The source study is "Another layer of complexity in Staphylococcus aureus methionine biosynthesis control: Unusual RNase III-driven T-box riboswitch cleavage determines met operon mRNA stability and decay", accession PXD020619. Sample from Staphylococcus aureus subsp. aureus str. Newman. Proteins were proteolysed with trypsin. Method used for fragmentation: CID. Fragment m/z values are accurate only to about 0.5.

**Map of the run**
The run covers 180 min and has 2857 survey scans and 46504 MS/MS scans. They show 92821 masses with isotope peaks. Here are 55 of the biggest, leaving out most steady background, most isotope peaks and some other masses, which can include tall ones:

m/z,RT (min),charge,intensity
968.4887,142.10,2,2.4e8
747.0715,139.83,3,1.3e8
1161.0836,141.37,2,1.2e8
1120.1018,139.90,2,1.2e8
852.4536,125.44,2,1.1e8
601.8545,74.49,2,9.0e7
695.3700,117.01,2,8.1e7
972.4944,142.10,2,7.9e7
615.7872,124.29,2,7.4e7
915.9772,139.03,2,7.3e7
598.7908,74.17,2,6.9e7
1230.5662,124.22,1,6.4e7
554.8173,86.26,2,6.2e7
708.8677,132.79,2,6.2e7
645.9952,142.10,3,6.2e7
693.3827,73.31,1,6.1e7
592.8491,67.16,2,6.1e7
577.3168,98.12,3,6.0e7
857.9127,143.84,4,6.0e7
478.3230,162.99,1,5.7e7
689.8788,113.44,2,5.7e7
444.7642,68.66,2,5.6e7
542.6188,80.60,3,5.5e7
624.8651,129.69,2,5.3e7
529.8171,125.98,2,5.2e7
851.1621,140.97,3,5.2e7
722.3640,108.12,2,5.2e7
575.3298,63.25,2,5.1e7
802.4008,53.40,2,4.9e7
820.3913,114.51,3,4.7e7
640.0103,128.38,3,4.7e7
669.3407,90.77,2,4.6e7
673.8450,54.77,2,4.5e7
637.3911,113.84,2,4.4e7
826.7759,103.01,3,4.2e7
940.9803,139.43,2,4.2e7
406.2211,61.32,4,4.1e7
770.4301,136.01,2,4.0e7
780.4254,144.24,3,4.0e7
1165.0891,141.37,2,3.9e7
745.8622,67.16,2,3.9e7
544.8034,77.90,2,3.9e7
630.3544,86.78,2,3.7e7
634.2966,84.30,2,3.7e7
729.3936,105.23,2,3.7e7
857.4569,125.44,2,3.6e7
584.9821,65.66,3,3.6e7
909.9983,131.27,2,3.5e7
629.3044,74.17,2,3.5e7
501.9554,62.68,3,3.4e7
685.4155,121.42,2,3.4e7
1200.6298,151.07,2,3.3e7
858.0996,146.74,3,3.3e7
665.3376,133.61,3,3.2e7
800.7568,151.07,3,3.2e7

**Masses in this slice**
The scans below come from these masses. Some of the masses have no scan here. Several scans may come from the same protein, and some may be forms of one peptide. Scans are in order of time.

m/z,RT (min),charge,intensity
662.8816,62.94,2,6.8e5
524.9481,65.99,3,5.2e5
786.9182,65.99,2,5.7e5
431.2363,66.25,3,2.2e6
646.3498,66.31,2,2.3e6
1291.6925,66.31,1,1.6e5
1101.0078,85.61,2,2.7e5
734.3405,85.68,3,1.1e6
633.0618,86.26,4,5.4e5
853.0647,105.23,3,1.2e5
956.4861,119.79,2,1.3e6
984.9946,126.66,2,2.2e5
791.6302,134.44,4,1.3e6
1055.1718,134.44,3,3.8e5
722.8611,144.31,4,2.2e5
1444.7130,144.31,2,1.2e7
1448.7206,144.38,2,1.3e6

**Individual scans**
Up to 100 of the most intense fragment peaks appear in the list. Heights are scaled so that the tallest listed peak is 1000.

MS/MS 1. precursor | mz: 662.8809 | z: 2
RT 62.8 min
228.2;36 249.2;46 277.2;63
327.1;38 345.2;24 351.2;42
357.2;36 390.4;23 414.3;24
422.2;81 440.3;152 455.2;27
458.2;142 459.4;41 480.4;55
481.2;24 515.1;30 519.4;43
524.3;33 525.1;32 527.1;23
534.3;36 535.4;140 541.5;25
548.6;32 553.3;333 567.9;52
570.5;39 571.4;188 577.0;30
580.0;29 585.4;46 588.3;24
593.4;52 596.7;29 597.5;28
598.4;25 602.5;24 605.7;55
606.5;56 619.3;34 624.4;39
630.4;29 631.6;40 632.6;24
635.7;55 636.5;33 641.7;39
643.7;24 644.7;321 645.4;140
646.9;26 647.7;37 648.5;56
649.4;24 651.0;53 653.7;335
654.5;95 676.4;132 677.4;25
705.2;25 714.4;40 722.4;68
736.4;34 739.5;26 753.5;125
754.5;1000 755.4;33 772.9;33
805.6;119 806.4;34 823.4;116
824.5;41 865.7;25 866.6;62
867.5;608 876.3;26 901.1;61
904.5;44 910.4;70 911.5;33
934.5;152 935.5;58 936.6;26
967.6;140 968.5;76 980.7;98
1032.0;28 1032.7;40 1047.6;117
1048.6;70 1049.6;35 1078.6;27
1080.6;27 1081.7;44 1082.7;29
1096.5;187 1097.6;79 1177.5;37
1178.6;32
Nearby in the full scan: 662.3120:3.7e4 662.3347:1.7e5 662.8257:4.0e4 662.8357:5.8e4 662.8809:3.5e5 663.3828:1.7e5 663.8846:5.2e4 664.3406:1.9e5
Sequences that fit:
  ATATIIPSSINTK(+8.01), confident
Source protein: Uncharacterized protein (NWMN_2585, A0A0H3KFF1)
Fragment matches: 570.5 = y5, 754.5 = y7, 867.5 = y8, 980.7 = y9, 1081.7 = y10, 345.2 = b4, 458.2 = b5, 571.4 = b6, 736.4 = y7-18, 327.1 = b4-18, 440.3 = b5-18, 553.3 = y5-17 or b6-18, 653.7 = precursor-18^2, 1082.7 = y10 isotope

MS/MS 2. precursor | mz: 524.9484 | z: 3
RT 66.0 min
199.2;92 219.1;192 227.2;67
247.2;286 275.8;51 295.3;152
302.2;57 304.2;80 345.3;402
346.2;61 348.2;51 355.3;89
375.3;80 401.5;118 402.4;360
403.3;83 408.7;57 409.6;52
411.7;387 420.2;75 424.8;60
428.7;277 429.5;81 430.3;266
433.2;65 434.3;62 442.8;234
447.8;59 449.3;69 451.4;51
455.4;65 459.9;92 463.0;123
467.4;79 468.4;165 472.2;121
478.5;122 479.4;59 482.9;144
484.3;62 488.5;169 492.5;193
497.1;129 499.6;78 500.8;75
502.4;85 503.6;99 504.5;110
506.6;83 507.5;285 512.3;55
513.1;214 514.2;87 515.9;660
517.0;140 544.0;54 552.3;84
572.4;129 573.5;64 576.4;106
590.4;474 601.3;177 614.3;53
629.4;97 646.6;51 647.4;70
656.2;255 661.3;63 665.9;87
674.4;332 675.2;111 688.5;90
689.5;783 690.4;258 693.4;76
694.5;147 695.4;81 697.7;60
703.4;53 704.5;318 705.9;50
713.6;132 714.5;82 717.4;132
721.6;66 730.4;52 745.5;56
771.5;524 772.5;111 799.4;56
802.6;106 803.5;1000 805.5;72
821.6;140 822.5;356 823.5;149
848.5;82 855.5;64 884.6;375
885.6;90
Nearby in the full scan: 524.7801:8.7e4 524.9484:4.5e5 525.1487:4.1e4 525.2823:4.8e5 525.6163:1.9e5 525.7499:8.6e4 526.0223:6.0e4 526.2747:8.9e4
Sequences that fit:
  KIIDDEGIVC(+57.02)PVSK, confident
Source protein: Glycine--tRNA ligase (glyQS, A6QHA8)
Fragment matches: 430.3 = y4, 590.4 = y5, 689.5 = y6, 345.3 = y6^2, 802.6 = y7, 552.3 = y10^2, 355.3 = b3, 771.5 = b7, 884.6 = b8, 442.8 = b8^2, 492.5 = b9^2, 572.4 = b10^2 or y5-18, 690.4 = y6 isotope, 772.5 = b7 isotope, 885.6 = b8 isotope

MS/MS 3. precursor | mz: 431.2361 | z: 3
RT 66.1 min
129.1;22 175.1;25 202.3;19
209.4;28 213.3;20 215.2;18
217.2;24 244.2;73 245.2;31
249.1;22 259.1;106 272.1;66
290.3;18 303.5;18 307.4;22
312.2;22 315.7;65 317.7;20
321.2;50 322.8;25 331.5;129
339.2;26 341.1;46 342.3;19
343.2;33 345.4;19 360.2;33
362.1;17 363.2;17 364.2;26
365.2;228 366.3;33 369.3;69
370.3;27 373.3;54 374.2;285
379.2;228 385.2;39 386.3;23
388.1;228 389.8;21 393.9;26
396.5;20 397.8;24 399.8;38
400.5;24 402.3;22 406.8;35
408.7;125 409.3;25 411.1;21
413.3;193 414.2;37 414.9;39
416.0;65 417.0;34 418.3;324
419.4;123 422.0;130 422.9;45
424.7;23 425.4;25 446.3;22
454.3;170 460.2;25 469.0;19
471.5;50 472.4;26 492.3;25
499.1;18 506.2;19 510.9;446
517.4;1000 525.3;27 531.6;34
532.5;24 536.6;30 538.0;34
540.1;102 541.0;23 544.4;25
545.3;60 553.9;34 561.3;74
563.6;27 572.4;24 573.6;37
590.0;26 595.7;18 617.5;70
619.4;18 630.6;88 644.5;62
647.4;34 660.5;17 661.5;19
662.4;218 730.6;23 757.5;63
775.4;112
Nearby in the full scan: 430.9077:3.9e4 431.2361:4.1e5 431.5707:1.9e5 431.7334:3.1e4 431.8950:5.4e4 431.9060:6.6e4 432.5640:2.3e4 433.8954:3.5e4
Sequences that fit:
  AKDMDTIVSLAK, confident
Source protein: Glycine--tRNA ligase (glyQS, A6QHA8)
Fragment matches: 418.3 = y4, 517.4 = y5, 630.6 = y6, 446.3 = b4, 561.3 = b5, 662.4 = b6, 775.4 = b7, 388.1 = b7^2, 379.2 = b7-18^2, 331.5 = y3 or b6^2, 419.4 = y4 isotope

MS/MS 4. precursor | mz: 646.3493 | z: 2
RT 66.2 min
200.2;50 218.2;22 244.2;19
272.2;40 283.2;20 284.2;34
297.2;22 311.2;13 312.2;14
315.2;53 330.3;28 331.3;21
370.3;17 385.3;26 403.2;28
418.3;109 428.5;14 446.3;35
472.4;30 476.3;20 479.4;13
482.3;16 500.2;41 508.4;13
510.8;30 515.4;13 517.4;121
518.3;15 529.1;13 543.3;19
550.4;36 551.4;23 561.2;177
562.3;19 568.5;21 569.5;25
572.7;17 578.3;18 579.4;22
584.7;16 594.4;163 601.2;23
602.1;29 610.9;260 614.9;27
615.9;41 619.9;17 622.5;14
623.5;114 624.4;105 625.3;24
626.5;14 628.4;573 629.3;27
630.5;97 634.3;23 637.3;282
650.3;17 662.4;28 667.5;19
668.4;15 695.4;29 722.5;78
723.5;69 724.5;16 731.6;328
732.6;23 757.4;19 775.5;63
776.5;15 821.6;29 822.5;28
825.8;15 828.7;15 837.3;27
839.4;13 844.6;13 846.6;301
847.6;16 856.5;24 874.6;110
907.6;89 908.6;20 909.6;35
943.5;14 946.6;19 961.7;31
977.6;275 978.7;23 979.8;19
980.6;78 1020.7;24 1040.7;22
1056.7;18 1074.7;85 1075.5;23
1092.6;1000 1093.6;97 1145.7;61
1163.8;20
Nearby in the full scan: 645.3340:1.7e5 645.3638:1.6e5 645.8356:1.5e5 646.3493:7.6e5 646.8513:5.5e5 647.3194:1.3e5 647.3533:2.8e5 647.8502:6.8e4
The same neutral mass as scan 3, in a different charge state and at about the same time. Shared peaks include scan 3's b4, b5, b6, b7, y4, y5 and y6.
Sequences that fit:
  AKDMDTIVSLAK, confident
Source protein: Glycine--tRNA ligase (glyQS, A6QHA8)
Fragment matches: 218.2 = y2, 331.3 = y3, 418.3 = y4, 517.4 = y5, 630.5 = y6, 731.6 = y7, 846.6 = y8, 977.6 = y9, 1092.6 = y10, 610.9 = y11^2, 315.2 = b3, 446.3 = b4, 561.2 = b5, 662.4 = b6, 775.5 = b7, 874.6 = b8, 961.7 = b9, 1074.7 = b10, 1145.7 = b11, 297.2 = b3-18, 856.5 = b8-18, 634.3 = a6, 637.3 = precursor-18^2, 518.3 = y5 isotope, 562.3 = b5 isotope, 732.6 = y7 isotope, 776.5 = b7 isotope, 847.6 = y8 isotope, 978.7 = y9 isotope, 1075.5 = b10 isotope, 1093.6 = y10 isotope

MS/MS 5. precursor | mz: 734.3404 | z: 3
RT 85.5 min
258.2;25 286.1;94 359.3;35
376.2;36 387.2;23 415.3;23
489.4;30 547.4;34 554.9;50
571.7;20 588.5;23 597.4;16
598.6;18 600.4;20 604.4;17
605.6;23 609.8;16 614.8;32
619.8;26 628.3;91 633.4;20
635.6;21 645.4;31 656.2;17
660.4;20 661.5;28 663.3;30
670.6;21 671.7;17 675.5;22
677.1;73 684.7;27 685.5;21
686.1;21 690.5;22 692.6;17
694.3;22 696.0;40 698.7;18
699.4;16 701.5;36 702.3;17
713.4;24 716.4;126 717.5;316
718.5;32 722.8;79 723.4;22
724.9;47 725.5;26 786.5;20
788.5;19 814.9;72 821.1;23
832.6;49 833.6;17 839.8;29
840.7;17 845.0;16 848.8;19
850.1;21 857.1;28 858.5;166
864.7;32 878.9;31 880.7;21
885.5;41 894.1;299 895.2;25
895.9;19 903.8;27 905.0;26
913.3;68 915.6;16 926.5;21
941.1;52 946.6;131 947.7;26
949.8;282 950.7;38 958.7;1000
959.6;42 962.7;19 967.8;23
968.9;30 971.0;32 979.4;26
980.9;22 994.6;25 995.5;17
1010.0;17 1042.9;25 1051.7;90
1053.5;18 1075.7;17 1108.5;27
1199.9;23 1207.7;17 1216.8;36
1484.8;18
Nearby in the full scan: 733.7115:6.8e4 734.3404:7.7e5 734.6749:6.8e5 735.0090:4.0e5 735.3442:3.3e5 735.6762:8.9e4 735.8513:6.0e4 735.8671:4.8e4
Sequences that fit:
  VWEASGHLNNFNDPMIDNK, confident
Source protein: Glycine--tRNA ligase (glyQS, A6QHA8)
Fragment matches: 376.2 = y3, 489.4 = y4, 717.5 = y6, 832.6 = y7, 946.6 = y8, 547.4 = y9^2, 661.5 = y11^2, 786.5 = y13^2, 858.5 = y15^2, 894.1 = y16^2, 958.7 = y17^2, 1051.7 = y18^2, 286.1 = b2, 415.3 = b3, 880.7 = b8, 994.6 = b9, 1108.5 = b10, 554.9 = b10^2, 628.3 = b11^2, 857.1 = b15^2, 258.2 = a2, 949.8 = y17-18^2 or y17-17^2, 718.5 = y6 isotope, 833.6 = y7 isotope, 947.7 = y8 isotope, 995.5 = b9 isotope

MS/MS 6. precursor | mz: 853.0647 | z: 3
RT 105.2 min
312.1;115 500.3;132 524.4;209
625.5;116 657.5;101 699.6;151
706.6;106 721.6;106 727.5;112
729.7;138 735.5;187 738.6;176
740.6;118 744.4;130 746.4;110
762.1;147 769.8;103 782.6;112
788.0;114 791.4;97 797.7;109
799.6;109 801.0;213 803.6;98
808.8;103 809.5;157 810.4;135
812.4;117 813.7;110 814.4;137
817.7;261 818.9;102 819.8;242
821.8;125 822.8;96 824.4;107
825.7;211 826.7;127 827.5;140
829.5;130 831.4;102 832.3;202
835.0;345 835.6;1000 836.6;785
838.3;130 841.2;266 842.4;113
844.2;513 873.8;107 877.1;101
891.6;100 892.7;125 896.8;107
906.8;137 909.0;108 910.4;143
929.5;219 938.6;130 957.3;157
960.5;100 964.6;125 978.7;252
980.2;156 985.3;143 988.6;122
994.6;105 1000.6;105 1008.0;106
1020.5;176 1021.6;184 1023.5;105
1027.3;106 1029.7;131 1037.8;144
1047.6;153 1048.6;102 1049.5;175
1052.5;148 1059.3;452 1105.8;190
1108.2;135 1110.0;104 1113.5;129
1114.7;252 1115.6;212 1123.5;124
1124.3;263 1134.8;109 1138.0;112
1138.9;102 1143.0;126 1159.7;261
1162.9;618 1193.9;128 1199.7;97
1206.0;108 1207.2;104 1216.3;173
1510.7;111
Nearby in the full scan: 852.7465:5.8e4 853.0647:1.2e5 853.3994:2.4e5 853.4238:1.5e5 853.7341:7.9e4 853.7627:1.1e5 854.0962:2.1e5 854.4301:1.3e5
Sequences that fit:
  (+26.02)-VWEASGHLNNFNDPMIDNKDSK, leaning
Source protein: Glycine--tRNA ligase (glyQS, A6QHA8), if the peptide is right
Fragment matches: 706.6 = y6, 819.8 = y7, 1047.6 = y9, 769.8 = y13^2, 980.2 = y17^2, 1059.3 = y19^2, 906.8 = b8, 1134.8 = b10, 1162.9 = y10 or b20^2, 1048.6 = y9 isotope

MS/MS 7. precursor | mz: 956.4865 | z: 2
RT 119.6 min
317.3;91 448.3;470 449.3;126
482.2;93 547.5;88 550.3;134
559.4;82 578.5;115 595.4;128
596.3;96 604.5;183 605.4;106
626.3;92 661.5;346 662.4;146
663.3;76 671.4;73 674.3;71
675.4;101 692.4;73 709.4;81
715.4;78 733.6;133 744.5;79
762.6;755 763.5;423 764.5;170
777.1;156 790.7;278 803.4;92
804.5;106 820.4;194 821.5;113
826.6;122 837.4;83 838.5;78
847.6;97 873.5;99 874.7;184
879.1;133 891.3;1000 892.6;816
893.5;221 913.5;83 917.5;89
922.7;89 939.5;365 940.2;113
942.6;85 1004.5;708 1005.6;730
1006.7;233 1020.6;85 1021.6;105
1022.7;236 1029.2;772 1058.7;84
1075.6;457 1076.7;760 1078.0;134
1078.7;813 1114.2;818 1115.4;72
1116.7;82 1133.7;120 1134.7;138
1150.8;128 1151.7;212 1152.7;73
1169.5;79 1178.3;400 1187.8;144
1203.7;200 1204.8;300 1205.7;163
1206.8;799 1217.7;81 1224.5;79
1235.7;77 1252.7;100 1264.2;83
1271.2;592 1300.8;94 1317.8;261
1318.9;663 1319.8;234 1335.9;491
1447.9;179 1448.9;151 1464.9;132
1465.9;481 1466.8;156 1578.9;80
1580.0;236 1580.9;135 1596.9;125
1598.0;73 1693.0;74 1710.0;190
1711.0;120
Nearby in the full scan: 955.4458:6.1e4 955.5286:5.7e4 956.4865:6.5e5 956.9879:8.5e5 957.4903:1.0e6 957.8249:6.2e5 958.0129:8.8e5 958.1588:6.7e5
Sequences that fit:
  YGINFNQALETGGVMLGK, confident
Source protein: Uncharacterized protein (NWMN_2585, A0A0H3KFF1)
Fragment matches: 317.3 = y3, 547.5 = y5, 604.5 = y6, 661.5 = y7, 762.6 = y8, 1004.5 = y10, 1075.6 = y11, 1203.7 = y12, 1317.8 = y13, 1464.9 = y14, 595.4 = b5, 709.4 = b6, 837.4 = b7, 1021.6 = b9, 1150.8 = b10, 744.5 = y8-18, 873.5 = y9-18, 1058.7 = y11-17, 692.4 = b6-17, 820.4 = b7-17, 1133.7 = b10-17, 448.3 = y4 or b4, 662.4 = y7 isotope, 763.5 = y8 isotope, 821.5 = b7-17 isotope

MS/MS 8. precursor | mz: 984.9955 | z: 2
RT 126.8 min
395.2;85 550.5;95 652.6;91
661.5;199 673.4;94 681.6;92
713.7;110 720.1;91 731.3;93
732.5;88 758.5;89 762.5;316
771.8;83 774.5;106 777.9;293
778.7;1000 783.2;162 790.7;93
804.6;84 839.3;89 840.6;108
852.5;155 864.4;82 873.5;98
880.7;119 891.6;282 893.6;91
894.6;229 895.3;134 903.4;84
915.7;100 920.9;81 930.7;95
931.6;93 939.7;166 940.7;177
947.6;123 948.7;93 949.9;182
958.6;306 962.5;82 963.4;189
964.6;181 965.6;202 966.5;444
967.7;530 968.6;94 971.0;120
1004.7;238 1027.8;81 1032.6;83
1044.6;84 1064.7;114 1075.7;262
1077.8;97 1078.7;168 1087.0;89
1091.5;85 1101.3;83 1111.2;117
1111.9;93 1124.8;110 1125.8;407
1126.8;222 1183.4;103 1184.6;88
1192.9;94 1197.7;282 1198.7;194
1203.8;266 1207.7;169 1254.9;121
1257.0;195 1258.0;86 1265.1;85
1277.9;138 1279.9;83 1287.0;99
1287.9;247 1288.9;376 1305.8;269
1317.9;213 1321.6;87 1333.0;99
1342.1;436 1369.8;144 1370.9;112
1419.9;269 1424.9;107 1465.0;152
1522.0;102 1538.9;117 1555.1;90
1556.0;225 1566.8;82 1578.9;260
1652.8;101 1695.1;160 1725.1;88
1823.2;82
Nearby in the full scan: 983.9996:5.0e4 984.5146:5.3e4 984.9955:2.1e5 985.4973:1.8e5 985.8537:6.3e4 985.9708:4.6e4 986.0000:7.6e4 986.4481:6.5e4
Relative to scan 7, this peptide measures about 57.02 Da heavier. The peaks in common include scan 7's y7, y8, y10, y11, y12, y13 and y14. Moved by the same mass: that scan's b5 to 652.6, b7 to 894.6, b9 to 1078.7, b10 to 1207.7.
Sequences that fit:
  (+57.02)-YGINFNQALETGGVMLGK, tentative
Source protein: Uncharacterized protein (NWMN_2585, A0A0H3KFF1), if the peptide is right
Fragment matches: 661.5 = y7, 762.5 = y8, 891.6 = y9, 1004.7 = y10, 1075.7 = y11, 1203.8 = y12, 1317.9 = y13, 1465.0 = y14, 1578.9 = y15, 652.6 = b5, 894.6 = b7, 965.6 = b8, 1078.7 = b9, 1207.7 = b10, 1522.0 = b14, 947.6 = b8-18, 948.7 = b8-18 isotope

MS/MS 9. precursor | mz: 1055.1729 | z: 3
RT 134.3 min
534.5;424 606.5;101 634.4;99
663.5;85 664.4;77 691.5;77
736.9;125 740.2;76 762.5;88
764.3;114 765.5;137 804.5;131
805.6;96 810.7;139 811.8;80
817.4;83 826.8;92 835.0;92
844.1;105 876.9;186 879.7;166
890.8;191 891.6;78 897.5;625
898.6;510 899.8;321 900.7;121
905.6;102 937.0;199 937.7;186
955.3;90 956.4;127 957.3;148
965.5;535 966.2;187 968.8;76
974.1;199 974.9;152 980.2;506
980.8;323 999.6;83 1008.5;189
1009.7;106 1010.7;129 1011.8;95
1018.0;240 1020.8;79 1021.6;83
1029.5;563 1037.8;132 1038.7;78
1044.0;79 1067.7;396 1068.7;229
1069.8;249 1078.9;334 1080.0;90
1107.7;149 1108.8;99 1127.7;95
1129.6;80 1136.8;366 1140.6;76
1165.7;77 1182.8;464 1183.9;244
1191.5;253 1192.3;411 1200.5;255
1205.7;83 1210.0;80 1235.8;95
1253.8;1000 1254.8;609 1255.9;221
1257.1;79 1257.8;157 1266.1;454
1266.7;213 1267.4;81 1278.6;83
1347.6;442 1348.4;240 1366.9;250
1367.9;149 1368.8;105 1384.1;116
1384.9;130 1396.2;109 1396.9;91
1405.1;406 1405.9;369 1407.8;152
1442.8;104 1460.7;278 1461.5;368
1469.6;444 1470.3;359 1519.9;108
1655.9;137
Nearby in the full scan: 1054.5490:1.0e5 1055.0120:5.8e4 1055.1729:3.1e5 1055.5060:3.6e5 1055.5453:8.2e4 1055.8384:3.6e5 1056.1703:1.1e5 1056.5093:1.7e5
Sequences that fit:
  LIEDYMQDVKGDENFIADGLSFEQMKK, confident
Source protein: Glycine--tRNA ligase (glyQS, A6QHA8)
Fragment matches: 663.5 = y5, 897.5 = y7, 1010.7 = y8, 1067.7 = y9, 1182.8 = y10, 1253.8 = y11, 1366.9 = y12, 1029.5 = y18^2, 1078.9 = y19^2, 1200.5 = y21^2, 1266.1 = y22^2, 1347.6 = y23^2, 1405.1 = y24^2, 1469.6 = y25^2, 980.2 = y25^3, 634.4 = b5, 765.5 = b6, 1008.5 = b8, 1107.7 = b9, 1407.8 = b12, 1165.7 = y10-17, 606.5 = a5, 534.5 = y4 or y9^2, 1009.7 = b8 isotope, 1011.8 = y8 isotope, 1068.7 = y9 isotope, 1108.8 = b9 isotope, 1183.9 = y10 isotope, 1254.8 = y11 isotope, 1367.9 = y12 isotope

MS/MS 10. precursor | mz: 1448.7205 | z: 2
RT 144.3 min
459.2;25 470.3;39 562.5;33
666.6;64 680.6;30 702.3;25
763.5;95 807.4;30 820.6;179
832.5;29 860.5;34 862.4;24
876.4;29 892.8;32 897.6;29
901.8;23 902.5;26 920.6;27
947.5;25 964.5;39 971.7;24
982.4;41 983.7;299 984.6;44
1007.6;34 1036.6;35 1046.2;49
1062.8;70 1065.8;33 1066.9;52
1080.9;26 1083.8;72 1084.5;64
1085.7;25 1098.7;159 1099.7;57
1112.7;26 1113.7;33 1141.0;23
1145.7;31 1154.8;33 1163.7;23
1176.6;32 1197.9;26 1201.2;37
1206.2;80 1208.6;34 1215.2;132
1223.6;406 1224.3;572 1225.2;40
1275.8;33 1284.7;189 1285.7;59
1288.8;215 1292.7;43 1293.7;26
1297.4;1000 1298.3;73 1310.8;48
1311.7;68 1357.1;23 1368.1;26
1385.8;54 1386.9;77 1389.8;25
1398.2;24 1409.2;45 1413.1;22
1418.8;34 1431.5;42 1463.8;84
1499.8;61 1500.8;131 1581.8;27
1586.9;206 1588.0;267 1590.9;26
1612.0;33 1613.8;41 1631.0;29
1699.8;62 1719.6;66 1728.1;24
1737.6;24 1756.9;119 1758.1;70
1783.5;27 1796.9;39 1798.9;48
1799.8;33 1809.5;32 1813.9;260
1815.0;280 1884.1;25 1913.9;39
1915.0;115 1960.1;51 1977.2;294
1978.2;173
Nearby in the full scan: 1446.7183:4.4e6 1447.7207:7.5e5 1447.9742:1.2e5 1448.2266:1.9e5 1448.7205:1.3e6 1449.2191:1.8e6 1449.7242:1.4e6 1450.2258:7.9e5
Sequences that fit:
  GFVFPGSDIYGGLSNTWDYGPLGVELK(+8.01), confident
Source protein: Glycine--tRNA ligase (glyQS, A6QHA8)
Fragment matches: 666.6 = y6, 763.5 = y7, 820.6 = y8, 983.7 = y9, 1098.7 = y10, 1284.7 = y11, 1385.8 = y12, 1499.8 = y13, 1586.9 = y14, 1699.8 = y15, 1756.9 = y16, 1813.9 = y17, 1977.2 = y18, 1223.6 = y23^2, 1297.4 = y24^2, 807.4 = b8, 920.6 = b9, 1310.8 = b13, 1798.9 = b17, 1913.9 = b18, 1796.9 = y17-17, 1960.1 = y18-17, 902.5 = b9-18, 1292.7 = b13-18, 1112.7 = a11, 984.6 = y9 isotope, 1099.7 = y10 isotope, 1285.7 = y11 isotope, 1293.7 = b13-18 isotope, 1758.1 = y16 isotope, 1799.8 = b17 isotope, 1815.0 = y17 isotope, 1978.2 = y18 isotope

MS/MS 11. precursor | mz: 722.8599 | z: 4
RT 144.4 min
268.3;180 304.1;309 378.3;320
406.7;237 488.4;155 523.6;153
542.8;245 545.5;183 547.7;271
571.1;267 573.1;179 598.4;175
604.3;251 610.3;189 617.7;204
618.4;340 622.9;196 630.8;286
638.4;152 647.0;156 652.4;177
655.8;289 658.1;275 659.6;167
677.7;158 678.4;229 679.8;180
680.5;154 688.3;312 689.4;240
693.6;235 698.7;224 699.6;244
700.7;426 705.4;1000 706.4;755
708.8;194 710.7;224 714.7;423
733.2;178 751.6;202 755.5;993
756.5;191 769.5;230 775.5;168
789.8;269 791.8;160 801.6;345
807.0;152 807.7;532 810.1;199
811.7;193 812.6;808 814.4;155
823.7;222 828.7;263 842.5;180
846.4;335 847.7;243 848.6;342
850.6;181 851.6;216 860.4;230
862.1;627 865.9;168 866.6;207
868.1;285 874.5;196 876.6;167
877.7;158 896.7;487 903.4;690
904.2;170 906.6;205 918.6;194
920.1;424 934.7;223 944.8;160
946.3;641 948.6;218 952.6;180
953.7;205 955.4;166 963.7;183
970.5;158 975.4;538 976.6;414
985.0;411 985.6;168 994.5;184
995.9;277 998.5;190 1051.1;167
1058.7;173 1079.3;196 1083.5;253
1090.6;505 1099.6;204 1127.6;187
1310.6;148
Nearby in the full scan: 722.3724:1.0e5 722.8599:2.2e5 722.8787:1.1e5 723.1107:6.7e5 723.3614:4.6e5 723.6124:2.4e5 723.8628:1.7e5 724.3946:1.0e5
Compared with scan 10, this peptide measures about 8.02 Da lighter. Shared peaks include that scan's b13. Moved by the same mass: that scan's y7 to 755.5, y8 to 812.6, y9 to 975.4, y10 to 1090.6.
Sequences that fit:
  GFVFPGSDIYGGLSNTWDYGPLGVELK, confident
Source protein: Glycine--tRNA ligase (glyQS, A6QHA8)
Fragment matches: 488.4 = y4, 545.5 = y5, 755.5 = y7, 378.3 = y7^2, 812.6 = y8, 975.4 = y9, 1090.6 = y10, 789.8 = y14^2, 846.4 = y15^2, 903.4 = y17^2, 985.0 = y18^2, 304.1 = b3, 1083.5 = b10, 1310.6 = b13, 655.8 = b13^2, 699.6 = b14^2, 807.0 = b16^2

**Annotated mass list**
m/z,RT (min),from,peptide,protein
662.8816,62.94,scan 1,ATATIIPSSINTK(+8.01),Uncharacterized protein (A0A0H3KFF1)
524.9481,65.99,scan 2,KIIDDEGIVC(+57.02)PVSK,glyQS
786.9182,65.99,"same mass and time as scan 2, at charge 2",KIIDDEGIVC(+57.02)PVSK,glyQS
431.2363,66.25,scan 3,AKDMDTIVSLAK,glyQS
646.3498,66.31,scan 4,AKDMDTIVSLAK,glyQS
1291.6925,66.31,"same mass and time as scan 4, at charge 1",AKDMDTIVSLAK,glyQS
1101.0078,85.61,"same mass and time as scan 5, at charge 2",VWEASGHLNNFNDPMIDNK,glyQS
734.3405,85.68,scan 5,VWEASGHLNNFNDPMIDNK,glyQS
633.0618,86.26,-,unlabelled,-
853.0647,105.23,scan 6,(+26.02)-VWEASGHLNNFNDPMIDNKDSK (uncertain),"glyQS, if the peptide is right"
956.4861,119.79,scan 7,YGINFNQALETGGVMLGK,Uncharacterized protein (A0A0H3KFF1)
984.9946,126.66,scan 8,(+57.02)-YGINFNQALETGGVMLGK (uncertain),"Uncharacterized protein (A0A0H3KFF1), if the peptide is right"
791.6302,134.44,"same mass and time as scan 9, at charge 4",LIEDYMQDVKGDENFIADGLSFEQMKK,glyQS
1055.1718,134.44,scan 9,LIEDYMQDVKGDENFIADGLSFEQMKK,glyQS
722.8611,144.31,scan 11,GFVFPGSDIYGGLSNTWDYGPLGVELK,glyQS
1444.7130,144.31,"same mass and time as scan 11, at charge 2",GFVFPGSDIYGGLSNTWDYGPLGVELK,glyQS
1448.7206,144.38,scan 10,GFVFPGSDIYGGLSNTWDYGPLGVELK(+8.01),glyQS

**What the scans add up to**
- Scans 1 and 7: 2 peptides of Uncharacterized protein (NWMN_2585, A0A0H3KFF1). These scans cover residues 48-60 and 140-157 of its 171 residues. Scan 8 may belong here too.
- Scans 2, 3, 4, 5, 9, 10 and 11: 5 peptides of Glycine--tRNA ligase (glyQS, A6QHA8). These scans cover residues 2-13, 16-42, 73-91 and 102-141 of its 463 residues. Scan 6 may belong here too.